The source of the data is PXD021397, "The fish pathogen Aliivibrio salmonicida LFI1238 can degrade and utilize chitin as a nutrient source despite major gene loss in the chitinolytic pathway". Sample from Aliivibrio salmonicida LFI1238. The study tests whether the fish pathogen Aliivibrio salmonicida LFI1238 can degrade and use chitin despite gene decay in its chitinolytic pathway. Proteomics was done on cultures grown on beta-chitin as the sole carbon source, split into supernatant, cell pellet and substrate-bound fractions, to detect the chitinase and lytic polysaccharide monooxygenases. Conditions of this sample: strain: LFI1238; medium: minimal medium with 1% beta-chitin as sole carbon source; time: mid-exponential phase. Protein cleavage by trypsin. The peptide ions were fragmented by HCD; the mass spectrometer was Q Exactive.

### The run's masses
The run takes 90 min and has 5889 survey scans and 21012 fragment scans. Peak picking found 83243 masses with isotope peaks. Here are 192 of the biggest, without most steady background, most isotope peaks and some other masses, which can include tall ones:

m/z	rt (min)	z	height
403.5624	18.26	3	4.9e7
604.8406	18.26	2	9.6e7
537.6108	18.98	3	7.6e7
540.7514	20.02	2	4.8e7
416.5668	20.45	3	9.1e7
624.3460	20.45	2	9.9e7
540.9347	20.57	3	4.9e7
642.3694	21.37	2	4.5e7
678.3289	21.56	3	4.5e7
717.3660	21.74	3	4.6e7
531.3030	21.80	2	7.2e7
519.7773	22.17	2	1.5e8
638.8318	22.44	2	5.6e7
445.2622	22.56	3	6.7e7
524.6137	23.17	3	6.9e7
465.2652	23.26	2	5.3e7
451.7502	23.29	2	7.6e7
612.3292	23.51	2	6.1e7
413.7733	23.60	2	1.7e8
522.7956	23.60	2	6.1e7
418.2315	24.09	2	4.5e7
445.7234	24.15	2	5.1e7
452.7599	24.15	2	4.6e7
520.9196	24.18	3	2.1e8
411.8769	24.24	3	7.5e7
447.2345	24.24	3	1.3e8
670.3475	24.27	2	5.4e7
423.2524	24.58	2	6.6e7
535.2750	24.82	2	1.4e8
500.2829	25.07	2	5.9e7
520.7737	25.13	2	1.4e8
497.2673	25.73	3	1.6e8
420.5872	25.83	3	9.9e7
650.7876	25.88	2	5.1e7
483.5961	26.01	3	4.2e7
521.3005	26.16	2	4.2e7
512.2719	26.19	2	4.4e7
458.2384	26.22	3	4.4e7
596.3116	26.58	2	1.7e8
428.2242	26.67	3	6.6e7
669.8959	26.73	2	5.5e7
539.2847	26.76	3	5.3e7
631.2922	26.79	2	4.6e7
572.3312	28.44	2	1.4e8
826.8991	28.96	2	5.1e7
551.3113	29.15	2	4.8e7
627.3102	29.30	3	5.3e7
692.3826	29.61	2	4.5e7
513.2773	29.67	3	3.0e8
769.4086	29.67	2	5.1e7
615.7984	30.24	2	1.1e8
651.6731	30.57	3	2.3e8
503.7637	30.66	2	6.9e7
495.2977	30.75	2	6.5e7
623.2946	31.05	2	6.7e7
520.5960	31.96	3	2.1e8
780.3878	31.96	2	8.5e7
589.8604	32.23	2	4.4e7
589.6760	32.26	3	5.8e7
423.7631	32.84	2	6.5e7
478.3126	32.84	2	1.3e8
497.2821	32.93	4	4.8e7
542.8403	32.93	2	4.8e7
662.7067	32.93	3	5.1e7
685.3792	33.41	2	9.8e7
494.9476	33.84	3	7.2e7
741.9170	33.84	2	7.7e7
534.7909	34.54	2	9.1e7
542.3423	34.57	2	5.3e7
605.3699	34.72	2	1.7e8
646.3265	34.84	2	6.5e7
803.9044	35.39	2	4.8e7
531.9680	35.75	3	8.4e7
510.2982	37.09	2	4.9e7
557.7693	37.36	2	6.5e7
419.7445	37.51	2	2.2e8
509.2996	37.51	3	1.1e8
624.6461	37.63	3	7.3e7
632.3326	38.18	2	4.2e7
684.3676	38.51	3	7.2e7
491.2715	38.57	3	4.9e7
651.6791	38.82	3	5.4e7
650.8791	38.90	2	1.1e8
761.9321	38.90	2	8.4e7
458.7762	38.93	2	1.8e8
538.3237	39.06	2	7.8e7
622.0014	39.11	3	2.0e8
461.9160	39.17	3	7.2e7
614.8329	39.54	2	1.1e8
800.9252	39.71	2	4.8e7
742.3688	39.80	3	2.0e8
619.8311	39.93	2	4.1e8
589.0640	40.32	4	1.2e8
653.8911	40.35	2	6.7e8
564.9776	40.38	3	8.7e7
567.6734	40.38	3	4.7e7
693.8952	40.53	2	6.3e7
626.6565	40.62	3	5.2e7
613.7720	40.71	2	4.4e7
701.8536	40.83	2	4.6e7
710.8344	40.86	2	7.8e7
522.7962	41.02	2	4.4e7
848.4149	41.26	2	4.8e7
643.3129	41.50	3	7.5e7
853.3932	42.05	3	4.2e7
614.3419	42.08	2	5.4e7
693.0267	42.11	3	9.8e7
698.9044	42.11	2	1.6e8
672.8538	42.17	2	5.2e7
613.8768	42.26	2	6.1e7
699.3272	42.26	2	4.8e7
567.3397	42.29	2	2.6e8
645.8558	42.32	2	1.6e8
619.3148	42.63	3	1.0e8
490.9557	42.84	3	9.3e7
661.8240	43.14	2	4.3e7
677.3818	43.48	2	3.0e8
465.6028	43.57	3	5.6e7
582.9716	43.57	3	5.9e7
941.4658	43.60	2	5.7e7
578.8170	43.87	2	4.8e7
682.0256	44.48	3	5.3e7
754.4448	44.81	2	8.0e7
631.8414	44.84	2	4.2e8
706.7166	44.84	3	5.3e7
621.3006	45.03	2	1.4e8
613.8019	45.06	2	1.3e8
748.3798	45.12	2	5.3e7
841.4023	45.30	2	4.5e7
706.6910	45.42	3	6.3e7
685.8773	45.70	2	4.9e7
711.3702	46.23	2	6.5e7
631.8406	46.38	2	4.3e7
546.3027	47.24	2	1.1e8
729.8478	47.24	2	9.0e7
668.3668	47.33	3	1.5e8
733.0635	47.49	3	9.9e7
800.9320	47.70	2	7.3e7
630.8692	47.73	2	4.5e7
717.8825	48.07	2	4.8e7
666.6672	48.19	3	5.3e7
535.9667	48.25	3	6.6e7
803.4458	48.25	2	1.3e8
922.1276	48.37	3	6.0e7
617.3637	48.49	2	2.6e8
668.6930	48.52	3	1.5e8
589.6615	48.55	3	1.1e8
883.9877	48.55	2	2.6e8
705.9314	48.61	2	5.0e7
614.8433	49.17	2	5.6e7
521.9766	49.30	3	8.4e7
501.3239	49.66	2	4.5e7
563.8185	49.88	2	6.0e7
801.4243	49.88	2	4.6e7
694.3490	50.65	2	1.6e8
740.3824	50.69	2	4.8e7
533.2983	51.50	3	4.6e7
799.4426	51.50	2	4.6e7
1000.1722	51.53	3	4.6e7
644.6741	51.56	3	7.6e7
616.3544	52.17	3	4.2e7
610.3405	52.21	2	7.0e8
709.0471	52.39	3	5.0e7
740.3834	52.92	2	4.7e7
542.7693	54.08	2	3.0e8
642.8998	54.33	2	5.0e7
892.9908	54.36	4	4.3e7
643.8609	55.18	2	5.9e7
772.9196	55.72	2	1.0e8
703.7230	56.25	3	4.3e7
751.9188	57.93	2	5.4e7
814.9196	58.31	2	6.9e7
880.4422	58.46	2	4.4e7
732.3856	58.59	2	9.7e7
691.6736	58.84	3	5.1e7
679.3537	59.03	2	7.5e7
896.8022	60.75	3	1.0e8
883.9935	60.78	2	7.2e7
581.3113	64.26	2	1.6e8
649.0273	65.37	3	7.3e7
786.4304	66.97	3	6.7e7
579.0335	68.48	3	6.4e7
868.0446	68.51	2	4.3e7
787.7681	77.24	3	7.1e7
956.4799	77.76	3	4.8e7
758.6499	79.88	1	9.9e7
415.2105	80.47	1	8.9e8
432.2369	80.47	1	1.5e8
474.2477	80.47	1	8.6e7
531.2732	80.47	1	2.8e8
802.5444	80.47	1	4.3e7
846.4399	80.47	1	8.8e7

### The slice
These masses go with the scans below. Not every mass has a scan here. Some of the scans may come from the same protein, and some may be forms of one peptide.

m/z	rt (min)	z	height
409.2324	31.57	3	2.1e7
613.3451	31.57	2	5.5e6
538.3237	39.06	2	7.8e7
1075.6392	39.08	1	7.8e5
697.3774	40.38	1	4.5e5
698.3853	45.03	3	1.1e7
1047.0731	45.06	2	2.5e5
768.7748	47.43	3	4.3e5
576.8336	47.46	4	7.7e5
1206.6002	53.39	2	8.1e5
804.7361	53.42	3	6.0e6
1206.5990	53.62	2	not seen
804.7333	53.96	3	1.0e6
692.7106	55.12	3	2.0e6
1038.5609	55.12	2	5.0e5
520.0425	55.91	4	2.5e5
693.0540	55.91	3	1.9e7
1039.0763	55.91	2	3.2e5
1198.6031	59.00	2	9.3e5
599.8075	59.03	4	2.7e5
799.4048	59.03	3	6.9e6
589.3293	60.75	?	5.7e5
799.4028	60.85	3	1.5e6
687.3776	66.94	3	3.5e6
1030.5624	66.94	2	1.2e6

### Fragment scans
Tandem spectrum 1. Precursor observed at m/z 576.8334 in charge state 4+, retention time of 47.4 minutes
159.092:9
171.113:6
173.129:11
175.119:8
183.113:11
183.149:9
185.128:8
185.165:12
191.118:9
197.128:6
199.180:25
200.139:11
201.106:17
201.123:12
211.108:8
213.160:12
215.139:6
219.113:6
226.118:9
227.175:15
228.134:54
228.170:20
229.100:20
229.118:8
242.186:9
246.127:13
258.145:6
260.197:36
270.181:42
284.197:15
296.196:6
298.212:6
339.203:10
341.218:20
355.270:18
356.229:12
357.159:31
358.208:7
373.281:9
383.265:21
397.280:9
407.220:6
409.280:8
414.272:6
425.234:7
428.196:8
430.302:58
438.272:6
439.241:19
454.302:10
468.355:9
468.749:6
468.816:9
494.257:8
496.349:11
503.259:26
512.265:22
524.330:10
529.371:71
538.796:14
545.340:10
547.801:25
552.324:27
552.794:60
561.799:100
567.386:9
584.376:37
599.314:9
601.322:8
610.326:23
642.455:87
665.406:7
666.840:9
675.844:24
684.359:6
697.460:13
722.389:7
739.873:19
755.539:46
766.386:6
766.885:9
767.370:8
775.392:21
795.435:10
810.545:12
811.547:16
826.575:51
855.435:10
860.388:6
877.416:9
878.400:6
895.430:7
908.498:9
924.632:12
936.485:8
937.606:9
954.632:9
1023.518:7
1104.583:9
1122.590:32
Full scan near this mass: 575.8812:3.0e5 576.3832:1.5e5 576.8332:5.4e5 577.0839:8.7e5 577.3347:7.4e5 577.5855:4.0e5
Annotated peaks: 171.113 (internal-GL) | 185.128 (internal-AL) | 185.165 (internal-LV-CO) | 197.128 (internal-VP) | 199.180 (internal-LL-CO) | 201.106 (internal-PM-CO) | 201.123 (internal-DL-CO) | 213.160 (internal-LV) | 227.175 (internal-LL) | 228.170 (b2) | 229.100 (internal-PM) | 229.118 (internal-DL) | 242.186 (y2-H2O) | 260.197 (y2) | 270.181 (internal-LVG) | 284.197 (internal-GLL) | 298.212 (internal-ALL) | 339.203 (b3-NH3) | 355.270 (y3-H2O) | 356.229 (b3) | 357.159 (internal-PMQ) | 373.281 (y3) | 383.265 (internal-LLVG) | 397.280 (internal-ALLV) | 407.220 (b12+++) | 425.234 (b8++) | 428.196 (internal-PMQA) | 430.302 (y4) | 468.749 (b9++) | 503.259 (b10-H2O++) | 512.265 (b10++) | 529.371 (y5) | 552.794 (b11-H2O++) | 561.799 (b11++) | 599.314 (b6) | 601.322 (b12-H2O++) | 610.326 (b12++) | 642.455 (y6) | 666.840 (b13-H2O++) | 675.844 (b13++) | 739.873 (b14++) | 755.539 (y7) | 766.386 (b15-H2O++) | 766.885 (b15-NH3++) | 775.392 (b15++) | 826.575 (y8) | 908.498 (a9) | 936.485 (b9) | 937.606 (y9-NH3) | 954.632 (y9) | 1023.518 (b10) | 1104.583 (b11-H2O) | 1122.590 (b11)
Shortlist:
1) VKQGADLHSSVPMQALLVGLLK (confidence 0.99)
Source protein: Aminotransferase (VSAL_II0078, B6EQ64)
Probably mixed in: INILIPQLVK, 2+, precursor 575.88. Ions: 228.134 (b2) | 341.218 (b3) | 454.302 (b4) | 567.386 (b5) | 584.376 (y5) | 697.460 (y6) | 810.545 (y7)

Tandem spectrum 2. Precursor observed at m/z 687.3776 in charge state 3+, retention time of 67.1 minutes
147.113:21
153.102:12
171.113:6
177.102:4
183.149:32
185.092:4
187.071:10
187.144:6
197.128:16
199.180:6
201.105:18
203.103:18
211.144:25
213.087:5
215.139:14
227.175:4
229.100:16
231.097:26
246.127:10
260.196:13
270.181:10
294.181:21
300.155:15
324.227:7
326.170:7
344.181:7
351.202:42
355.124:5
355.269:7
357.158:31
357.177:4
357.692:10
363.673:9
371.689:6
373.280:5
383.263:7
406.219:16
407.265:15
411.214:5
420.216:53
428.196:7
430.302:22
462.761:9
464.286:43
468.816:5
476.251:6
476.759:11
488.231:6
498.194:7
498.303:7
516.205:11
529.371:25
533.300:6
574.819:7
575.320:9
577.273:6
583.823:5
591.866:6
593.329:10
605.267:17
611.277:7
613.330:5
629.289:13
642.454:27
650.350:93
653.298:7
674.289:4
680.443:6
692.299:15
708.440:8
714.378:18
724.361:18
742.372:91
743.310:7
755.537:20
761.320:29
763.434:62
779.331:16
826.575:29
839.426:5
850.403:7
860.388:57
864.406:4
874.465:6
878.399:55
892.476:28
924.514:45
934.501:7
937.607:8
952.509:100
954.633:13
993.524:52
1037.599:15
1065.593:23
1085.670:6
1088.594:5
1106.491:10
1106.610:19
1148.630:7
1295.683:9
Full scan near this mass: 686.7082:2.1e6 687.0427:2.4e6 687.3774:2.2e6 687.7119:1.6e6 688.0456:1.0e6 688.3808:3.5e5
Against scan 1, the neutral mass is about 244.19 Da lighter. The peaks in common include that scan's y2, y3, y4, y5, y6, y7, y8 and y9. Moved by the same mass, divided by the ion's charge: scan 1's b6 to 355.124 (b4 here), b9 to 692.299 (b7 here), b10 to 779.331 (b8 here), b11 to 878.399 (b9 here), b12++ to 488.231 (b10++ here).
Annotated peaks: 147.113 (y1) | 187.144 (y3++) | 260.196 (y2) | 270.181 (internal-LVG) | 300.155 (internal-ADL) | 355.124 (b4) | 355.269 (y3-H2O) | 357.158 (internal-PMQ) | 357.177 (internal-GADL) | 373.280 (y3) | 383.263 (internal-LLVG) | 428.196 (internal-PMQA) | 430.302 (y4) | 488.231 (b10++) | 529.371 (y5) | 577.273 (a6) | 591.866 (y11++) | 605.267 (b6) | 642.454 (y6) | 653.298 (b13++) | 674.289 (b7-H2O) | 692.299 (b7) | 755.537 (y7) | 761.320 (b8-H2O) | 779.331 (b8) | 826.575 (y8) | 850.403 (a9) | 860.388 (b9-H2O) | 878.399 (b9) | 937.607 (y9-NH3) | 954.633 (y9) | 1085.670 (y10) | 1106.491 (b11)
Shortlist:
1) [Gln->pyro-Glu]-QGADLHSSVPMQALLVGLLK (confidence 0.99)
Source protein: Aminotransferase (VSAL_II0078, B6EQ64)

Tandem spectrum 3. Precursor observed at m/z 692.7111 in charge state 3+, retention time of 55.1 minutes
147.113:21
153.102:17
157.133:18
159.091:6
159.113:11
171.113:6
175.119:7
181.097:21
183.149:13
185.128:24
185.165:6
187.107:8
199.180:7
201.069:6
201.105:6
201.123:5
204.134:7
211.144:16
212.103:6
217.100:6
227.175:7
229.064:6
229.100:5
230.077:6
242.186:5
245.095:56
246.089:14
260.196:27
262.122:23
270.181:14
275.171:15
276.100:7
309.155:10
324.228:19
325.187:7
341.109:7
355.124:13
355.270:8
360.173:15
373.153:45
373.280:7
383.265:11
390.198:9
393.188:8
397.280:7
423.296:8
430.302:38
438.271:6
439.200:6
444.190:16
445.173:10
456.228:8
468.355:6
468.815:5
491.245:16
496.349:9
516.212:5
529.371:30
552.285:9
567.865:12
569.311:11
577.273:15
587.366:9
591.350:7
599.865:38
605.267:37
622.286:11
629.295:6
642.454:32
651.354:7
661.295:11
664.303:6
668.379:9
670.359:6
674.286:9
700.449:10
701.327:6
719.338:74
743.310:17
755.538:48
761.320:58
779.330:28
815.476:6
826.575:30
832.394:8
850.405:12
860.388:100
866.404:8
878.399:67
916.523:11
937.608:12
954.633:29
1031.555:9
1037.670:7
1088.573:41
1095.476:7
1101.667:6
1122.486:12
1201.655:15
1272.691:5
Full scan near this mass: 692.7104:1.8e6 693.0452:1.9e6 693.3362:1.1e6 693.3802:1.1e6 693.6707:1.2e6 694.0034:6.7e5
Relative to scan 2, the neutral mass is about 16.00 Da heavier. Shared peaks include that scan's y2, y3, y4, y5, y6, y7, y8 and y9. Moved by the same mass, divided by the ion's charge: that scan's b11 to 1122.486, b13++ to 661.295, y10 to 1101.667, y11++ to 599.865.
Annotated peaks: 147.113 (y1) | 157.133 (internal-AL-CO) | 159.113 (internal-SV-CO) | 171.113 (internal-GL) | 185.128 (internal-AL) | 187.107 (internal-SV) | 199.180 (internal-LL-CO) | 212.103 (a3) | 217.100 (internal-PM[Oxidation]-CO) | 227.175 (internal-LL) | 242.186 (y2-H2O) | 245.095 (internal-PM[Oxidation]) | 260.196 (y2) | 270.181 (internal-LVG) | 276.100 (internal-M[Oxidation]Q) | 355.124 (b4) | 355.270 (y3-H2O) | 373.153 (internal-PM[Oxidation]Q) | 373.280 (y3) | 383.265 (internal-LLVG) | 397.280 (internal-ALLV) | 430.302 (y4) | 444.190 (internal-PM[Oxidation]QA) | 529.371 (y5) | 567.865 (y11-CH4SO++) | 577.273 (a6) | 591.350 (y11-NH3++) | 599.865 (y11++) | 605.267 (b6) | 642.454 (y6) | 661.295 (b13++) | 670.359 (internal-PM[Oxidation]QALL) | 674.286 (b7-H2O) | 755.538 (y7) | 761.320 (b8-H2O) | 779.330 (b8) | 826.575 (y8) | 850.405 (a9) | 860.388 (b9-H2O) | 878.399 (b9) | 937.608 (y9-NH3) | 954.633 (y9) | 1037.670 (y10-CH4SO) | 1101.667 (y10) | 1122.486 (b11)
Shortlist:
1) [Gln->pyro-Glu]-QGADLHSSVPM[Oxidation]QALLVGLLK (confidence 0.99)
Source protein: Aminotransferase (VSAL_II0078, B6EQ64)
Probably mixed in: MNPLLVSVEDNFPMTDAGK, 3+, precursor 693.34. Ions: 204.134 (y2) | 246.089 (b2) | 275.171 (y3) | 390.198 (y4) | 456.228 (b4) | 491.245 (y5) | 569.311 (b5) | 622.286 (y6) | 668.379 (b6) | 719.338 (y7) | 866.404 (y8) | 1095.476 (y10)

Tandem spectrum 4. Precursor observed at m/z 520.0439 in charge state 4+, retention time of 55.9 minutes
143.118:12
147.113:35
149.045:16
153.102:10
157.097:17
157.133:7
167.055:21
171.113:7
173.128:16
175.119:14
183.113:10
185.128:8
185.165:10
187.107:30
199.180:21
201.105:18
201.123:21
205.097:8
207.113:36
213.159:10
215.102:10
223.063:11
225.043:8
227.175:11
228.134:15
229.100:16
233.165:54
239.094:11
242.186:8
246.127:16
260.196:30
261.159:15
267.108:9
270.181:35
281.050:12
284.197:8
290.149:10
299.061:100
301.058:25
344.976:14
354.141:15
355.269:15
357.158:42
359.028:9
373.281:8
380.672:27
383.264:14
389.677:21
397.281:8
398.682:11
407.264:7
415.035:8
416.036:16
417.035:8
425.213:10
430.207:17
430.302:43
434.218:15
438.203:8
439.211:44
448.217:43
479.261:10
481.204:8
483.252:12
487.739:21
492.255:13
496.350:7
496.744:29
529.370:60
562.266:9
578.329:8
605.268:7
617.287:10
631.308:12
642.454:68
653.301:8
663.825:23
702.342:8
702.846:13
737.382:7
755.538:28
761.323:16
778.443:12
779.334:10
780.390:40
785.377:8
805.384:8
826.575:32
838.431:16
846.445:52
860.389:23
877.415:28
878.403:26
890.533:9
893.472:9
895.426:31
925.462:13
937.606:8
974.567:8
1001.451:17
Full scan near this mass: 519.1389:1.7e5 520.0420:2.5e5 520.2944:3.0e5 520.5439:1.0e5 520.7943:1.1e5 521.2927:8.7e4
Relative to scan 2, this peptide measures about 17.04 Da heavier. Shared peaks include that scan's y1, y2, y3, y4, y5, y6, y7 and y8. Shifted by that mass, divided by the ion's charge: scan 2's b9 to 895.426, b10++ to 496.744.
Annotated peaks: 147.113 (y1) | 242.186 (y2-H2O) | 260.196 (y2) | 270.181 (internal-LVG) | 284.197 (internal-GLL) | 354.141 (b4-H2O) | 355.269 (y3-H2O) | 357.158 (internal-PMQ) | 373.281 (y3) | 383.264 (internal-LLVG) | 389.677 (b8-H2O++) | 397.281 (internal-ALLV) | 398.682 (b8++) | 425.213 (internal-LHSS) | 430.302 (y4) | 439.211 (b9-H2O++) | 448.217 (b9++) | 487.739 (b10-H2O++) | 496.744 (b10++) | 529.370 (y5) | 562.266 (b11++) | 605.268 (b6-NH3) | 617.287 (b12-H2O++) | 642.454 (y6) | 653.301 (b13-NH3++) | 755.538 (y7) | 779.334 (b8-NH3) | 826.575 (y8) | 877.415 (b9-H2O) | 878.403 (b9-NH3) | 895.426 (b9) | 937.606 (y9-NH3)
Shortlist:
1) QGADLHSSVPMQALLVGLLK (confidence 0.99)
Source protein: Aminotransferase (VSAL_II0078, B6EQ64)

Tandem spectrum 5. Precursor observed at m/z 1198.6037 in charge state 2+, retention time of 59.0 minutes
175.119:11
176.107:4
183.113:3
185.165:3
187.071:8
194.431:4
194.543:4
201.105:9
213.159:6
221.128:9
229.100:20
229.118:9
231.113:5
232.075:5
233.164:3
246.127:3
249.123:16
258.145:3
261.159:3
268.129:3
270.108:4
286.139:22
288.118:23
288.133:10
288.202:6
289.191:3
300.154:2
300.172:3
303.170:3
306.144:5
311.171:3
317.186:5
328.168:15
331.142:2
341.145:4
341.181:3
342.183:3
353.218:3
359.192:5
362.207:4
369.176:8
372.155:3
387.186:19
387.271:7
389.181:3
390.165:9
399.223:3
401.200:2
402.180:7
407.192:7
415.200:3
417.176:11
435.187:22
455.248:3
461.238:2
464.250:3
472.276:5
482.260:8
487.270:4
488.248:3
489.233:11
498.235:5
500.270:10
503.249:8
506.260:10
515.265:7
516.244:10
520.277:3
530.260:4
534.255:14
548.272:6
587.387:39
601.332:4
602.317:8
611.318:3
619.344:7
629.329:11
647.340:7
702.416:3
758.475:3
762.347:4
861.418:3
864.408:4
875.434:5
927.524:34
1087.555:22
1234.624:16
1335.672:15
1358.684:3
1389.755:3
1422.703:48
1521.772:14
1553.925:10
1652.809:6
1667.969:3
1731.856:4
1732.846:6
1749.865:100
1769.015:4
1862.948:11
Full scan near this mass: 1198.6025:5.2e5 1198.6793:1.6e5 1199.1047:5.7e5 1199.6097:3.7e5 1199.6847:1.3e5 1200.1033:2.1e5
Annotated peaks: 175.119 (y1) | 185.165 (internal-VL-CO) | 187.071 (internal-GE) | 201.105 (internal-PM-CO) | 213.159 (internal-VL) | 221.128 (a2) | 229.100 (internal-PM) | 229.118 (internal-EV) | 231.113 (b2-H2O) | 249.123 (b2) | 268.129 (internal-GEV-H2O) | 270.108 (internal-TGE-H2O) | 286.139 (internal-GEV) | 288.118 (internal-TGE) | 288.133 (b3-H2O) | 288.202 (y2) | 306.144 (b3) | 328.168 (internal-PMV) | 341.145 (internal-PQD) | 342.183 (internal-LPM) | 387.186 (internal-TGEV) | 387.271 (y3) | 399.223 (internal-GEVL) | 407.192 (a4) | 415.200 (internal-PMVS) | 417.176 (b4-H2O) | 435.187 (b4) | 506.260 (a5) | 516.244 (b5-H2O) | 534.255 (b5) | 587.387 (y5) | 619.344 (a6) | 629.329 (b6-H2O) | 647.340 (b6) | 702.416 (y6) | 875.434 (b8) | 927.524 (y8) | 1087.555 (y9) | 1234.624 (y10) | 1335.672 (y11) | 1422.703 (y12) | 1521.772 (y13) | 1652.809 (y14) | 1731.856 (y15-H2O) | 1732.846 (y15-NH3) | 1749.865 (y15) | 1862.948 (y16)
Shortlist:
1) FTGEVLPMVSTFC[Carbamidomethyl]PQDSIVLR (confidence 0.99)
Source protein: Aminotransferase (VSAL_II0078, B6EQ64)

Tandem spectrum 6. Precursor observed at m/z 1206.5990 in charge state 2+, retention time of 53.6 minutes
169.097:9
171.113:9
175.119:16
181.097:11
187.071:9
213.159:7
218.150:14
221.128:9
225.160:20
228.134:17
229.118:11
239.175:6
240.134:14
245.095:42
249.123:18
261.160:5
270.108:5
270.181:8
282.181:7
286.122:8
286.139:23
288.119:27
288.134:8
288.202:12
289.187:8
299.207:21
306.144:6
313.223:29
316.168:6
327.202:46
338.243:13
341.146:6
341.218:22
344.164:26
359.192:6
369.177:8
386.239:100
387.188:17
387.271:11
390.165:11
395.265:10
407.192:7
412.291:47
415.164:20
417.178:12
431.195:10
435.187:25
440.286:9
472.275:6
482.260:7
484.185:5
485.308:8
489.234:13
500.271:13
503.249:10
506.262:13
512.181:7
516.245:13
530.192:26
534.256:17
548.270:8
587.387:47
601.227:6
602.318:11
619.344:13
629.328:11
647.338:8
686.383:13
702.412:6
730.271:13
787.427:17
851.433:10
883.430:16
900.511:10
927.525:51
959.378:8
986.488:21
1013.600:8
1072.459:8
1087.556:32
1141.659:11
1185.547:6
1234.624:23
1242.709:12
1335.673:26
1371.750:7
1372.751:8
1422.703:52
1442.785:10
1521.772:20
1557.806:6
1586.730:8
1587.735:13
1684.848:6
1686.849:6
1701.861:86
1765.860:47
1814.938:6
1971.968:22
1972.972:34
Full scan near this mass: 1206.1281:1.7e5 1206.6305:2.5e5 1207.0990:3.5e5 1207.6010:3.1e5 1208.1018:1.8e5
Against scan 5, the neutral mass is about 15.99 Da heavier. Recurring here: that scan's y5, y6, y8, y9, y10, y11, y12 and y13. Shifted by that mass: scan 5's y15 to 1765.860.
Annotated peaks: 175.119 (y1) | 221.128 (a2) | 249.123 (b2) | 270.108 (internal-TGE-H2O) | 286.139 (internal-GEV) | 288.119 (internal-TGE) | 288.134 (b3-H2O) | 288.202 (y2) | 306.144 (b3) | 341.146 (internal-PQD) | 344.164 (internal-PM[Oxidation]V) | 387.188 (internal-TGEV) | 387.271 (y3) | 407.192 (a4) | 417.178 (b4-H2O) | 431.195 (internal-PM[Oxidation]VS) | 435.187 (b4) | 506.262 (a5) | 516.245 (b5-H2O) | 534.256 (b5) | 587.387 (y5) | 619.344 (a6) | 629.328 (b6-H2O) | 647.338 (b6) | 702.412 (y6) | 851.433 (y15-CH4SO++) | 883.430 (y15++) | 927.525 (y8) | 1087.556 (y9) | 1234.624 (y10) | 1335.673 (y11) | 1422.703 (y12) | 1521.772 (y13) | 1701.861 (y15-CH4SO) | 1765.860 (y15) | 1814.938 (y16-CH4SO)
Shortlist:
1) FTGEVLPM[Oxidation]VSTFC[Carbamidomethyl]PQDSIVLR (confidence 0.99)
Source protein: Aminotransferase (VSAL_II0078, B6EQ64)

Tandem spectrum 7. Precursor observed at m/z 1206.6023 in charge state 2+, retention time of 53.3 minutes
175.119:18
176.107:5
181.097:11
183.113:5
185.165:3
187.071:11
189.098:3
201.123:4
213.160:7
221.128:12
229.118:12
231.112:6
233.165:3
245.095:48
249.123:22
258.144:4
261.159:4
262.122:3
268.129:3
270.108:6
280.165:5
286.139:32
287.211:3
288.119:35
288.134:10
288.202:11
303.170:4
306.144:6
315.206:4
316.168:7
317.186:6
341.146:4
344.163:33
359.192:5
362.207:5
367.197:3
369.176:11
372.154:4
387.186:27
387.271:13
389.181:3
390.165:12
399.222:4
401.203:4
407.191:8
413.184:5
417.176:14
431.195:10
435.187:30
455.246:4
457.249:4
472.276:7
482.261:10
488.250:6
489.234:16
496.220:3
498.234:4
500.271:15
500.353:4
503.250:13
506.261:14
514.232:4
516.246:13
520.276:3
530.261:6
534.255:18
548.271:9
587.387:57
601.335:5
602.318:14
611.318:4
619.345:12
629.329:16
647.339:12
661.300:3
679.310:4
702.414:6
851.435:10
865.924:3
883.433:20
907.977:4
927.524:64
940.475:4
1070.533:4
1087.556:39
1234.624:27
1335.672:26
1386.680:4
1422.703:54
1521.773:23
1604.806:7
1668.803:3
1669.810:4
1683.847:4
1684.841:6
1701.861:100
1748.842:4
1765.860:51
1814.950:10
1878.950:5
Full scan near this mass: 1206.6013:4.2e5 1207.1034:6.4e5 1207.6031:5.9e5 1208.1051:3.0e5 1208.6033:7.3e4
The same precursor as scan 6 and at about the same time. Recurring here: that scan's y8, y9, y10, y11, y12, y13, y15 and y15++.
Annotated peaks: 175.119 (y1) | 183.113 (internal-SI-H2O) | 185.165 (internal-VL-CO) | 187.071 (internal-GE) | 201.123 (internal-SI) | 213.160 (internal-VL) | 221.128 (a2) | 229.118 (internal-EV) | 231.112 (b2-H2O) | 245.095 (internal-PM[Oxidation]) | 249.123 (b2) | 268.129 (internal-GEV-H2O) | 270.108 (internal-TGE-H2O) | 286.139 (internal-GEV) | 288.119 (internal-TGE) | 288.134 (b3-H2O) | 288.202 (y2) | 306.144 (b3) | 341.146 (internal-PQD) | 344.163 (internal-PM[Oxidation]V) | 387.186 (internal-TGEV) | 387.271 (y3) | 399.222 (internal-GEVL) | 407.191 (a4) | 417.176 (b4-H2O) | 431.195 (internal-PM[Oxidation]VS) | 435.187 (b4) | 457.249 (internal-VLPM[Oxidation]) | 500.353 (y4) | 506.261 (a5) | 516.246 (b5-H2O) | 534.255 (b5) | 587.387 (y5) | 619.345 (a6) | 629.329 (b6-H2O) | 647.339 (b6) | 679.310 (internal-PM[Oxidation]VSTF) | 702.414 (y6) | 851.435 (y15-CH4SO++) | 883.433 (y15++) | 927.524 (y8) | 1070.533 (y9-NH3) | 1087.556 (y9) | 1234.624 (y10) | 1335.672 (y11) | 1422.703 (y12) | 1521.773 (y13) | 1604.806 (y14-CH4SO) | 1668.803 (y14) | 1669.810 (y14 isotope) | 1701.861 (y15-CH4SO) | 1748.842 (y15-NH3) | 1765.860 (y15) | 1814.950 (y16-CH4SO) | 1878.950 (y16)
Shortlist:
1) FTGEVLPM[Oxidation]VSTFC[Carbamidomethyl]PQDSIVLR (confidence 0.99)
Source protein: Aminotransferase (VSAL_II0078, B6EQ64)

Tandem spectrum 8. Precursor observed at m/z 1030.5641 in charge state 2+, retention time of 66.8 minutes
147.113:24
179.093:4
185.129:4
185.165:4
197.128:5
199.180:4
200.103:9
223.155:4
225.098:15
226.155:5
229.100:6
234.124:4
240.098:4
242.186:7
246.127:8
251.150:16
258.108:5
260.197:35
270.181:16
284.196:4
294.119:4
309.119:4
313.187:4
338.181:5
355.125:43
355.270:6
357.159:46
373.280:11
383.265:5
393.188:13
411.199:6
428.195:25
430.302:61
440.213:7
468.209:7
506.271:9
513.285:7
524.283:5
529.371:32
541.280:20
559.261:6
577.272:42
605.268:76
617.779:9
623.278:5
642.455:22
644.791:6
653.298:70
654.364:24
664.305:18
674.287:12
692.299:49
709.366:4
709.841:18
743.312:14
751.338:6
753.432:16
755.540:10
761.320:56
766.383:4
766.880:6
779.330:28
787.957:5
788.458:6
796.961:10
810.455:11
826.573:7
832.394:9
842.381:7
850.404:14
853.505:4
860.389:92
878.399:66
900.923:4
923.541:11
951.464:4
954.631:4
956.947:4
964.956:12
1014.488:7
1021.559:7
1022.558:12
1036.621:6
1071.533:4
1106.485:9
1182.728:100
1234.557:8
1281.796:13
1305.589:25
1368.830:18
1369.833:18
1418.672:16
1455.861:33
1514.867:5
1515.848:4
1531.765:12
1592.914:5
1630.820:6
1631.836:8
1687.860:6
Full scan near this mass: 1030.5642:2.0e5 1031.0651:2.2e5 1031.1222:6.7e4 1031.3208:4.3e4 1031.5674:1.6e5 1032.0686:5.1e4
The same neutral mass as scan 2, at another charge and at about the same time. Shared peaks include that scan's y2, y3, y4, y5, y6, y7, y8 and y9.
Annotated peaks: 147.113 (y1) | 185.129 (internal-AL) | 197.128 (internal-VP) | 200.103 (internal-QA) | 223.155 (internal-LH-CO) | 225.098 (internal-HS) | 229.100 (internal-PM) | 240.098 (b3) | 242.186 (y2-H2O) | 251.150 (internal-LH) | 260.197 (y2) | 270.181 (internal-LVG) | 284.196 (internal-GLL) | 313.187 (internal-QAL) | 338.181 (internal-LHS) | 355.125 (b4) | 355.270 (y3-H2O) | 357.159 (internal-PMQ) | 373.280 (y3) | 383.265 (internal-LLVG) | 411.199 (internal-HSSV) | 428.195 (internal-PMQA) | 430.302 (y4) | 440.213 (a5) | 468.209 (b5) | 529.371 (y5) | 541.280 (internal-PMQAL) | 577.272 (a6) | 605.268 (b6) | 617.779 (b12++) | 642.455 (y6) | 653.298 (b13++) | 654.364 (internal-PMQALL) | 664.305 (a7) | 674.287 (b7-H2O) | 692.299 (b7) | 709.841 (b14++) | 751.338 (a8) | 755.540 (y7) | 761.320 (b8-H2O) | 766.383 (b15++) | 766.880 (b15++ isotope) | 779.330 (b8) | 787.957 (y15-H2O++) | 788.458 (y15-H2O++ isotope) | 796.961 (y15++) | 826.573 (y8) | 850.404 (a9) | 853.505 (y16++) | 860.389 (b9-H2O) | 878.399 (b9) | 954.631 (y9) | 1021.559 (parent-H2O++) | 1106.485 (b11) | 1182.728 (y11) | 1234.557 (b12) | 1281.796 (y12) | 1305.589 (b13) | 1368.830 (y13) | 1369.833 (y13 isotope) | 1418.672 (b14) | 1455.861 (y14) | 1531.765 (b15) | 1592.914 (y15) | 1630.820 (b16) | 1631.836 (b16 isotope) | 1687.860 (b17)
Shortlist:
1) [Gln->pyro-Glu]-QGADLHSSVPMQALLVGLLK (confidence 0.99)
Source protein: Aminotransferase (VSAL_II0078, B6EQ64)

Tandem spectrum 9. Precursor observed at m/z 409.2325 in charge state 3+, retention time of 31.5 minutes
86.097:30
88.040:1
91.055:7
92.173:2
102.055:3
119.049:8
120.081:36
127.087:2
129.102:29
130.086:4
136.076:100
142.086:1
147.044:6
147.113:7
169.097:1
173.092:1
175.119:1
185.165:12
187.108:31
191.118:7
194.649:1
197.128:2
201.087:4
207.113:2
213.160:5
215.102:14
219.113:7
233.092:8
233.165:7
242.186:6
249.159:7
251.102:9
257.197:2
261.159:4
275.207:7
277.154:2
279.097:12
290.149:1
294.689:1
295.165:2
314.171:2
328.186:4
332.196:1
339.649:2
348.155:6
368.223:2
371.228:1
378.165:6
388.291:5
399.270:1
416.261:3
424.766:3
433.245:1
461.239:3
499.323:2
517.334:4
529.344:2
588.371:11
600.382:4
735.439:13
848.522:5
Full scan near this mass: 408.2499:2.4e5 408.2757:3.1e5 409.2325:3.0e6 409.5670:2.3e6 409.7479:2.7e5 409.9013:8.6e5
Annotated peaks: 86.097 (imm. L/I) | 88.040 (imm. D) | 102.055 (imm. E) | 120.081 (imm. F) | 129.102 (y1-H2O) | 130.086 (y1-NH3) | 136.076 (imm. Y) | 147.113 (y1) | 173.092 (internal-AE-CO) | 185.165 (internal-VL-CO) | 187.108 (internal-DV-CO) | 194.649 (y3++) | 201.087 (internal-AE) | 213.160 (internal-VL) | 215.102 (internal-DV) | 233.165 (internal-LF-CO) | 242.186 (internal-LK) | 251.102 (a2) | 257.197 (y2-H2O) | 261.159 (internal-LF) | 275.207 (y2) | 279.097 (b2) | 294.689 (y5++) | 314.171 (internal-AEL) | 328.186 (internal-DVL) | 332.196 (internal-LFA) | 348.155 (internal-FAE) | 368.223 (y6++) | 371.228 (internal-ELK) | 378.165 (b3) | 388.291 (y3) | 424.766 (y7++) | 461.239 (internal-LFAE) | 499.323 (y4-H2O) | 517.334 (y4) | 588.371 (y5) | 735.439 (y6) | 848.522 (y7)
Shortlist:
1) YDVLFAELKK (confidence 0.99)
Source protein: Aminotransferase (VSAL_II0078, B6EQ64)
Probably mixed in: AFALAGLR, 2+, precursor 409.75. Ions: 175.119 (y1) | 219.113 (b2) | 290.149 (b3) | 416.261 (y4) | 529.344 (y5) | 600.382 (y6)

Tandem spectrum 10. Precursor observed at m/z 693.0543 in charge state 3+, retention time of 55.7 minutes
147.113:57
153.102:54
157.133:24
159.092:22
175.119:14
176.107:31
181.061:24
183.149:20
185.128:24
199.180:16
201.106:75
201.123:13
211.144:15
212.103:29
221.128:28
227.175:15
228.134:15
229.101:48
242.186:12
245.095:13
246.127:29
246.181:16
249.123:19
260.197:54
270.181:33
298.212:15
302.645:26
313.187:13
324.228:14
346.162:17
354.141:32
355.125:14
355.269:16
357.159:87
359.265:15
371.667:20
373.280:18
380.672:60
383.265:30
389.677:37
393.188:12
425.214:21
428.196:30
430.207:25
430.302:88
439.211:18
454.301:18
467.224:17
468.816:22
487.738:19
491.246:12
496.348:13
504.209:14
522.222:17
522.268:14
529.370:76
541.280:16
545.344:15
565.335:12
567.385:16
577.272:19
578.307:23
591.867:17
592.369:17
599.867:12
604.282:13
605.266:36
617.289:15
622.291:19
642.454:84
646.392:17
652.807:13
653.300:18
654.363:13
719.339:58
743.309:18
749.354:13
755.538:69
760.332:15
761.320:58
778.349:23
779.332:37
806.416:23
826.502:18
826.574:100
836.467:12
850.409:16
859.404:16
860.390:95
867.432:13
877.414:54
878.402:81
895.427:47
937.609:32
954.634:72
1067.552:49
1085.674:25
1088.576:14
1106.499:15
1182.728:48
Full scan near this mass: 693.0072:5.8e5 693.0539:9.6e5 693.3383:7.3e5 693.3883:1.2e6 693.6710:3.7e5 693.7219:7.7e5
The same neutral mass as scan 4, in a different charge state and at about the same time. The peaks in common include scan 4's y1, y2, y3, y4, y5, y6, y7 and y8.
Annotated peaks: 147.113 (y1) | 157.133 (internal-AL-CO) | 185.128 (internal-AL) | 199.180 (internal-LL-CO) | 201.106 (internal-PM-CO) | 227.175 (internal-LL) | 229.101 (internal-PM) | 242.186 (y2-H2O) | 260.197 (y2) | 270.181 (internal-LVG) | 298.212 (internal-ALL) | 302.645 (b6-H2O++) | 313.187 (internal-QAL) | 346.162 (b7-H2O++) | 354.141 (b4-H2O) | 355.125 (b4-NH3) | 355.269 (y3-H2O) | 357.159 (internal-PMQ) | 373.280 (y3) | 383.265 (internal-LLVG) | 389.677 (b8-H2O++) | 425.214 (internal-LHSS) | 428.196 (internal-PMQA) | 430.302 (y4) | 439.211 (b9-H2O++) | 467.224 (b5-H2O) | 487.738 (b10-H2O++) | 529.370 (y5) | 541.280 (internal-PMQAL) | 591.867 (y11++) | 592.369 (y11++ isotope) | 604.282 (b6-H2O) | 605.266 (b6-NH3) | 617.289 (b12-H2O++) | 622.291 (b6) | 642.454 (y6) | 652.807 (b13-H2O++) | 653.300 (b13-NH3++) | 654.363 (internal-PMQALL) | 755.538 (y7) | 778.349 (b8-H2O) | 779.332 (b8-NH3) | 826.574 (y8) | 867.432 (a9) | 877.414 (b9-H2O) | 878.402 (b9-NH3) | 895.427 (b9) | 937.609 (y9-NH3) | 954.634 (y9) | 1085.674 (y10) | 1106.499 (b11-NH3) | 1182.728 (y11)
Shortlist:
1) QGADLHSSVPMQALLVGLLK (confidence 0.99)
Source protein: Aminotransferase (VSAL_II0078, B6EQ64)

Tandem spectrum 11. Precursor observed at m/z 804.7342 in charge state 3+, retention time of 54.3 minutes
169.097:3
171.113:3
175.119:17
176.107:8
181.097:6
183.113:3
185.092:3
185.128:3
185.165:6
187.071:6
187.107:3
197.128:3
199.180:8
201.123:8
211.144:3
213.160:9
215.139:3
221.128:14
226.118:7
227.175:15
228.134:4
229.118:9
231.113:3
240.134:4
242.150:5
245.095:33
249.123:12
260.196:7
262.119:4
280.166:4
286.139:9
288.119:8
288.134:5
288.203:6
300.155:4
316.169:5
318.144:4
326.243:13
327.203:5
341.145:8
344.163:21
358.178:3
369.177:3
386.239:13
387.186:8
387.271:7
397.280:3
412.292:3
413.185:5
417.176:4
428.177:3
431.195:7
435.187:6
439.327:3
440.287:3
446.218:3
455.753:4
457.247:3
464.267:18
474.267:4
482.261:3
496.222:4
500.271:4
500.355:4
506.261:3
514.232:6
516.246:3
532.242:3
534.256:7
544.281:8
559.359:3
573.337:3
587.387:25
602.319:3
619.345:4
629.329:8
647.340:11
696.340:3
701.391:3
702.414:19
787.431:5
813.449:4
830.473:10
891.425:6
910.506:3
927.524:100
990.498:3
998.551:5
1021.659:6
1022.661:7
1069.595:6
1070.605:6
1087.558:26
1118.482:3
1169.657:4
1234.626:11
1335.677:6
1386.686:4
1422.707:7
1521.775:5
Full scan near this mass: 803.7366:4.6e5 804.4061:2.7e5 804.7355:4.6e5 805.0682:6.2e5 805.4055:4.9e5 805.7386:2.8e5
The same neutral mass as scan 6, in a different charge state. Recurring here: that scan's y5, y6, y8, y9, y10, y11, y12 and y13.
Annotated peaks: 169.097 (internal-VS-H2O) | 175.119 (y1) | 183.113 (internal-SI-H2O) | 185.165 (internal-VL-CO) | 187.071 (internal-GE) | 187.107 (internal-VS) | 201.123 (internal-SI) | 211.144 (internal-LP) | 213.160 (internal-VL) | 221.128 (a2) | 226.118 (internal-PQ) | 229.118 (internal-EV) | 231.113 (b2-H2O) | 245.095 (internal-PM[Oxidation]) | 249.123 (b2) | 286.139 (internal-GEV) | 288.119 (internal-TGE) | 288.134 (b3-H2O) | 288.203 (y2) | 326.243 (internal-IVL) | 341.145 (internal-PQD) | 344.163 (internal-PM[Oxidation]V) | 358.178 (internal-LPM[Oxidation]) | 387.186 (internal-TGEV) | 387.271 (y3) | 417.176 (b4-H2O) | 428.177 (internal-PQDS) | 431.195 (internal-PM[Oxidation]VS) | 435.187 (b4) | 455.753 (y8-NH3++) | 457.247 (internal-VLPM[Oxidation]) | 464.267 (y8++) | 500.355 (y4) | 506.261 (a5) | 516.246 (b5-H2O) | 532.242 (internal-PM[Oxidation]VST) | 534.256 (b5) | 544.281 (y9++) | 587.387 (y5) | 619.345 (a6) | 629.329 (b6-H2O) | 647.340 (b6) | 702.414 (y6) | 813.449 (y7-NH3) | 830.473 (y7) | 891.425 (b8) | 910.506 (y8-NH3) | 927.524 (y8) | 990.498 (b9) | 1087.558 (y9) | 1234.626 (y10) | 1335.677 (y11) | 1422.707 (y12) | 1521.775 (y13)
Shortlist:
1) FTGEVLPM[Oxidation]VSTFC[Carbamidomethyl]PQDSIVLR (confidence 0.99)
Source protein: Aminotransferase (VSAL_II0078, B6EQ64)

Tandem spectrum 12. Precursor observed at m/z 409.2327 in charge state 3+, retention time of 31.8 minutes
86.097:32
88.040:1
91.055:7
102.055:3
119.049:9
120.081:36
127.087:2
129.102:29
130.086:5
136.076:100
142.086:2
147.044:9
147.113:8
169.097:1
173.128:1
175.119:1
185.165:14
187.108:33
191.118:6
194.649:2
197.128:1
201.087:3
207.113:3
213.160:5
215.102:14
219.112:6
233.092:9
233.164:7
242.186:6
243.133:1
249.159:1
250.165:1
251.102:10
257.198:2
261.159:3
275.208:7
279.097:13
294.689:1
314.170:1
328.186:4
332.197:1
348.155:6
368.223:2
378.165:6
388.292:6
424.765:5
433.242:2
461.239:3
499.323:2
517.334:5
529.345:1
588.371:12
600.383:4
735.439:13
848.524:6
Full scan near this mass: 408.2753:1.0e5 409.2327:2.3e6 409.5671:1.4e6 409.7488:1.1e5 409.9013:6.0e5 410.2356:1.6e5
The same precursor as scan 9 and at about the same time. Shared peaks include scan 9's y3++, y4, y5, y5++, y6, y6++, y7 and y7++.
Annotated peaks: 86.097 (imm. L/I) | 88.040 (imm. D) | 102.055 (imm. E) | 120.081 (imm. F) | 129.102 (y1-H2O) | 130.086 (y1-NH3) | 136.076 (imm. Y) | 147.113 (y1) | 185.165 (internal-VL-CO) | 187.108 (internal-DV-CO) | 191.118 (internal-FA-CO) | 194.649 (y3++) | 201.087 (internal-AE) | 213.160 (internal-VL) | 215.102 (internal-DV) | 219.112 (internal-FA) | 233.164 (internal-LF-CO) | 242.186 (internal-LK) | 243.133 (internal-EL) | 250.165 (y4-H2O++) | 251.102 (a2) | 257.198 (y2-H2O) | 261.159 (internal-LF) | 275.208 (y2) | 279.097 (b2) | 294.689 (y5++) | 314.170 (internal-AEL) | 328.186 (internal-DVL) | 332.197 (internal-LFA) | 348.155 (internal-FAE) | 368.223 (y6++) | 378.165 (b3) | 388.292 (y3) | 424.765 (y7++) | 461.239 (internal-LFAE) | 499.323 (y4-H2O) | 517.334 (y4) | 588.371 (y5) | 735.439 (y6) | 848.524 (y7)
Shortlist:
1) YDVLFAELKK (confidence 0.99)
Source protein: Aminotransferase (VSAL_II0078, B6EQ64)

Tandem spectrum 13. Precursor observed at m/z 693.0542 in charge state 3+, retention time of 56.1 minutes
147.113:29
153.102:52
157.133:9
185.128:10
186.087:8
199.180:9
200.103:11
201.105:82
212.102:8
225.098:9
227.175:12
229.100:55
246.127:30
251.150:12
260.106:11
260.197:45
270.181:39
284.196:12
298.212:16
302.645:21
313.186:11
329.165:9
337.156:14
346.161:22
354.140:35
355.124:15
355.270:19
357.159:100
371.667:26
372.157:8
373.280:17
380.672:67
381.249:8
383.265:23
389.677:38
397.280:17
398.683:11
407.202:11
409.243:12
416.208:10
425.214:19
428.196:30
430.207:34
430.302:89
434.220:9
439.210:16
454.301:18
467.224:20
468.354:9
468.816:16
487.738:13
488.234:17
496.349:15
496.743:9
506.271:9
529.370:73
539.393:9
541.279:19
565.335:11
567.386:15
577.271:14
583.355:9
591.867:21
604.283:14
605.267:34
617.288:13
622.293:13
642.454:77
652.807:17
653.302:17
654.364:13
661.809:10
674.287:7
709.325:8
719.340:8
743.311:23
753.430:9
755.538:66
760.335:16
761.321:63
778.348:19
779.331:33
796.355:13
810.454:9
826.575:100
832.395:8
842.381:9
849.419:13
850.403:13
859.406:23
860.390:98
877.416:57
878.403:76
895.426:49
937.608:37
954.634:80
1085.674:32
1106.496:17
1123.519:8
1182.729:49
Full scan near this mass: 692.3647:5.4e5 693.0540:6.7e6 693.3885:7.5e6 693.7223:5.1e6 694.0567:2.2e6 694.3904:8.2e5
The same precursor as scan 10 and at about the same time. The peaks in common include that scan's y5, y6, y7, y8, y9, y10, y11 and y11++.
Annotated peaks: 147.113 (y1) | 157.133 (internal-AL-CO) | 185.128 (internal-AL) | 186.087 (b2) | 199.180 (internal-LL-CO) | 200.103 (internal-QA) | 201.105 (internal-PM-CO) | 225.098 (internal-HS) | 227.175 (internal-LL) | 229.100 (internal-PM) | 251.150 (internal-LH) | 260.106 (internal-MQ) | 260.197 (y2) | 270.181 (internal-LVG) | 284.196 (internal-GLL) | 298.212 (internal-ALL) | 302.645 (b6-H2O++) | 313.186 (internal-QAL) | 346.161 (b7-H2O++) | 354.140 (b4-H2O) | 355.124 (b4-NH3) | 355.270 (y3-H2O) | 357.159 (internal-PMQ) | 373.280 (y3) | 383.265 (internal-LLVG) | 389.677 (b8-H2O++) | 397.280 (internal-ALLV) | 398.683 (b8++) | 425.214 (internal-LHSS) | 428.196 (internal-PMQA) | 430.302 (y4) | 439.210 (b9-H2O++) | 467.224 (b5-H2O) | 487.738 (b10-H2O++) | 488.234 (b10-NH3++) | 496.743 (b10++) | 529.370 (y5) | 541.279 (internal-PMQAL) | 583.355 (y11-NH3++) | 591.867 (y11++) | 604.283 (b6-H2O) | 605.267 (b6-NH3) | 617.288 (b12-H2O++) | 622.293 (b6) | 642.454 (y6) | 652.807 (b13-H2O++) | 653.302 (b13-NH3++) | 654.364 (internal-PMQALL) | 661.809 (b13++) | 709.325 (b7) | 755.538 (y7) | 778.348 (b8-H2O) | 779.331 (b8-NH3) | 796.355 (b8) | 826.575 (y8) | 877.416 (b9-H2O) | 878.403 (b9-NH3) | 895.426 (b9) | 937.608 (y9-NH3) | 954.634 (y9) | 1085.674 (y10) | 1106.496 (b11-NH3) | 1123.519 (b11) | 1182.729 (y11)
Shortlist:
1) QGADLHSSVPMQALLVGLLK (confidence 0.99)
Source protein: Aminotransferase (VSAL_II0078, B6EQ64)

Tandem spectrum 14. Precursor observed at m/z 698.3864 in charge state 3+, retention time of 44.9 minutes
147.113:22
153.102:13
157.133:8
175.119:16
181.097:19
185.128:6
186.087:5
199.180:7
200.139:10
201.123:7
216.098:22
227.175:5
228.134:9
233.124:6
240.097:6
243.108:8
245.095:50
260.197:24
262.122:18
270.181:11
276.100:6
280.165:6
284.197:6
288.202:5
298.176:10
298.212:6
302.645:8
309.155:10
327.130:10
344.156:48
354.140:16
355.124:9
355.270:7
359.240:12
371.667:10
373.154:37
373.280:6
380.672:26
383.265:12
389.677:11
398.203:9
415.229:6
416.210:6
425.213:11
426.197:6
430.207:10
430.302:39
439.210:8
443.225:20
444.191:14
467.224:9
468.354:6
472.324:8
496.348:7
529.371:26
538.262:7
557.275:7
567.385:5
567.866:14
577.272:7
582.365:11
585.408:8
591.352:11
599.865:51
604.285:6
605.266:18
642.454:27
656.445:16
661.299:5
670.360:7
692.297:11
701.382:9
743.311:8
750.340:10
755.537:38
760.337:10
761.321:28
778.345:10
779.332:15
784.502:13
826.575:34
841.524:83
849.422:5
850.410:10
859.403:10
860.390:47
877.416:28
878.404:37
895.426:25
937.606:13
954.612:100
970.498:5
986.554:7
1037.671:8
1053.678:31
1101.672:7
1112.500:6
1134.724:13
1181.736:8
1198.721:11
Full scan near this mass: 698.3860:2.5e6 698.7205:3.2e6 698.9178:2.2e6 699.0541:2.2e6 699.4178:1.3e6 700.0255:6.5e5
Compared with scan 4, the neutral mass is about 15.99 Da heavier. The peaks in common include that scan's y1, y2, y3, y4, y5, y6, y7 and y8.
Annotated peaks: 147.113 (y1) | 186.087 (b2) | 240.097 (b3-NH3) | 260.197 (y2) | 270.181 (internal-LVG) | 284.197 (internal-GLL) | 298.212 (internal-ALL) | 302.645 (b6-H2O++) | 354.140 (b4-H2O) | 355.124 (b4-NH3) | 355.270 (y3-H2O) | 373.154 (internal-PM[Oxidation]Q) | 373.280 (y3) | 383.265 (internal-LLVG) | 389.677 (b8-H2O++) | 425.213 (internal-LHSS) | 430.302 (y4) | 439.210 (b9-H2O++) | 444.191 (internal-PM[Oxidation]QA) | 467.224 (b5-H2O) | 529.371 (y5) | 557.275 (internal-PM[Oxidation]QAL) | 567.866 (y11-CH4SO++) | 591.352 (y11-NH3++) | 599.865 (y11++) | 604.285 (b6-H2O) | 605.266 (b6-NH3) | 642.454 (y6) | 661.299 (b13-NH3++) | 670.360 (internal-PM[Oxidation]QALL) | 692.297 (b7-NH3) | 755.537 (y7) | 778.345 (b8-H2O) | 779.332 (b8-NH3) | 826.575 (y8) | 877.416 (b9-H2O) | 878.404 (b9-NH3) | 895.426 (b9) | 937.606 (y9-NH3) | 1037.671 (y10-CH4SO) | 1101.672 (y10) | 1134.724 (y11-CH4SO) | 1198.721 (y11)
Shortlist:
1) QGADLHSSVPM[Oxidation]QALLVGLLK (confidence 0.99)
Source protein: Aminotransferase (VSAL_II0078, B6EQ64)

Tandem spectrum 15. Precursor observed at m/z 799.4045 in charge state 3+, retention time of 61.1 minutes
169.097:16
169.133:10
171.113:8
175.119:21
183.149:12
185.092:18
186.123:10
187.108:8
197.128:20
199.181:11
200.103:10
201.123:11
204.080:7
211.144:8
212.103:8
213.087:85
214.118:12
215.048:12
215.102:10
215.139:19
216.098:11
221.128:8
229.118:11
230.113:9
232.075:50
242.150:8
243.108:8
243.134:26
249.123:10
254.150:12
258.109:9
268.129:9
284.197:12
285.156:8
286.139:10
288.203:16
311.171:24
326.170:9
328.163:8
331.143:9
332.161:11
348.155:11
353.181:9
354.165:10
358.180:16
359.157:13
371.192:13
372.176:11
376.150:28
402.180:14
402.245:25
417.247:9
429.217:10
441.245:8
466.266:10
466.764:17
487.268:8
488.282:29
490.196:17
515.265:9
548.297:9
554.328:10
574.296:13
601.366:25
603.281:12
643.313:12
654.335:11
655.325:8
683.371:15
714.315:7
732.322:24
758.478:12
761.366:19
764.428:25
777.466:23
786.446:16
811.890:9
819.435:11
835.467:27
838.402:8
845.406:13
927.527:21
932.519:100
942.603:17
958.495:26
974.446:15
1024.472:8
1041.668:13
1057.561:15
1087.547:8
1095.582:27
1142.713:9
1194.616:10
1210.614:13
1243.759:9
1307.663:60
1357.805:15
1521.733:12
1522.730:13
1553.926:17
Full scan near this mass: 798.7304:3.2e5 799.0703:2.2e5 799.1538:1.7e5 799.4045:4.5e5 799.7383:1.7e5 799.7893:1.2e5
Same neutral mass as scan 5, in a different charge state, but 2 min later. Shared peaks include that scan's b2, y1, y2, y8 and y9.
Annotated peaks: 175.119 (y1) | 221.128 (a2) | 249.123 (b2) | 288.203 (y2) | 927.527 (y8) | 1087.547 (y9)
Shortlist:
1) FTGEVLPMVSTFC[Carbamidomethyl]PQDSIVLR (confidence 0.90)
Source protein: Aminotransferase (VSAL_II0078, B6EQ64)

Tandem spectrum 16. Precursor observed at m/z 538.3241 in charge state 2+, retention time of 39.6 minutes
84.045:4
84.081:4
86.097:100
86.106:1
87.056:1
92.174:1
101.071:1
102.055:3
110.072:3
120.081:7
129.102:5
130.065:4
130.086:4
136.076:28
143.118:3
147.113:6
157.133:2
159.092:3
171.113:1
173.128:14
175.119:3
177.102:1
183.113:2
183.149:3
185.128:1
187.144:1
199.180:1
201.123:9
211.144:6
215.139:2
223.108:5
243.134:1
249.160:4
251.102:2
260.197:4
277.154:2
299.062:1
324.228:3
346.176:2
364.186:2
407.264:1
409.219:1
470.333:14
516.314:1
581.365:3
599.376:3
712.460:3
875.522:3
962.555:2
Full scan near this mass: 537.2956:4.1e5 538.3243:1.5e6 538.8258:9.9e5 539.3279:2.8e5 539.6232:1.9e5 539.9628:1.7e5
Annotated peaks: 84.045 (imm. E-H2O) | 84.081 (imm. K-NH3) | 86.097 (imm. L/I) | 102.055 (imm. E) | 129.102 (y1-H2O) | 130.086 (y1-NH3) | 136.076 (imm. Y) | 147.113 (y1) | 173.128 (a2) | 183.113 (b2-H2O) | 183.149 (internal-PL-CO) | 201.123 (b2) | 211.144 (internal-PL) | 215.139 (internal-LE-CO) | 223.108 (internal-SY-CO) | 243.134 (internal-LE) | 249.160 (internal-YL-CO) | 251.102 (internal-SY) | 260.197 (y2) | 277.154 (internal-YL) | 324.228 (internal-PLI) | 346.176 (b3-H2O) | 364.186 (b3) | 470.333 (y4) | 581.365 (y5-H2O) | 599.376 (y5) | 712.460 (y6) | 875.522 (y7) | 962.555 (y8)
Shortlist:
1) ISYLEPLIK (confidence 0.99)
Source protein: Aminotransferase (VSAL_II0078, B6EQ64)

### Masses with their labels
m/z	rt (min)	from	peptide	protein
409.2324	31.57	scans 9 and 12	YDVLFAELKK	Aminotransferase (B6EQ64)
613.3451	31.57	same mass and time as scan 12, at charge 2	YDVLFAELKK	Aminotransferase (B6EQ64)
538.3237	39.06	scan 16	ISYLEPLIK	Aminotransferase (B6EQ64)
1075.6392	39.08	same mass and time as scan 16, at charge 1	ISYLEPLIK	Aminotransferase (B6EQ64)
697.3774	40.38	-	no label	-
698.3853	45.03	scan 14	QGADLHSSVPM[Oxidation]QALLVGLLK	Aminotransferase (B6EQ64)
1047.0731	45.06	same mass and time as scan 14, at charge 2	QGADLHSSVPM[Oxidation]QALLVGLLK	Aminotransferase (B6EQ64)
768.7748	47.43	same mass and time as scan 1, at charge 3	VKQGADLHSSVPMQALLVGLLK	Aminotransferase (B6EQ64)
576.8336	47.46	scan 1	VKQGADLHSSVPMQALLVGLLK	Aminotransferase (B6EQ64)
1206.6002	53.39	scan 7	FTGEVLPM[Oxidation]VSTFC[Carbamidomethyl]PQDSIVLR	Aminotransferase (B6EQ64)
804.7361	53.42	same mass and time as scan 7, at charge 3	FTGEVLPM[Oxidation]VSTFC[Carbamidomethyl]PQDSIVLR	Aminotransferase (B6EQ64)
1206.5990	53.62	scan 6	FTGEVLPM[Oxidation]VSTFC[Carbamidomethyl]PQDSIVLR	Aminotransferase (B6EQ64)
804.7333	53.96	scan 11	FTGEVLPM[Oxidation]VSTFC[Carbamidomethyl]PQDSIVLR	Aminotransferase (B6EQ64)
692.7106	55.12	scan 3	[Gln->pyro-Glu]-QGADLHSSVPM[Oxidation]QALLVGLLK	Aminotransferase (B6EQ64)
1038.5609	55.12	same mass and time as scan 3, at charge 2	[Gln->pyro-Glu]-QGADLHSSVPM[Oxidation]QALLVGLLK	Aminotransferase (B6EQ64)
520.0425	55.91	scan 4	QGADLHSSVPMQALLVGLLK	Aminotransferase (B6EQ64)
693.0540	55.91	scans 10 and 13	QGADLHSSVPMQALLVGLLK	Aminotransferase (B6EQ64)
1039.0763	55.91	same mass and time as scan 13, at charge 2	QGADLHSSVPMQALLVGLLK	Aminotransferase (B6EQ64)
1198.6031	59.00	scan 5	FTGEVLPMVSTFC[Carbamidomethyl]PQDSIVLR	Aminotransferase (B6EQ64)
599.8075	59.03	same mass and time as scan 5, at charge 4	FTGEVLPMVSTFC[Carbamidomethyl]PQDSIVLR	Aminotransferase (B6EQ64)
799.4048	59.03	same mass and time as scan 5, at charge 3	FTGEVLPMVSTFC[Carbamidomethyl]PQDSIVLR	Aminotransferase (B6EQ64)
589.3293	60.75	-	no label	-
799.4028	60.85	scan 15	FTGEVLPMVSTFC[Carbamidomethyl]PQDSIVLR	Aminotransferase (B6EQ64)
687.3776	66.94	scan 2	[Gln->pyro-Glu]-QGADLHSSVPMQALLVGLLK	Aminotransferase (B6EQ64)
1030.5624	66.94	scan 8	[Gln->pyro-Glu]-QGADLHSSVPMQALLVGLLK	Aminotransferase (B6EQ64)

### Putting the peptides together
- Scans 1, 2, 3, 4, 5, 6, 7, 8, 9, 10, 11, 12, 13, 14, 15 and 16: 5 peptides of Aminotransferase (VSAL_II0078, B6EQ64). These scans cover residues 202-222, 241-271 and 290-299 of its 384 residues.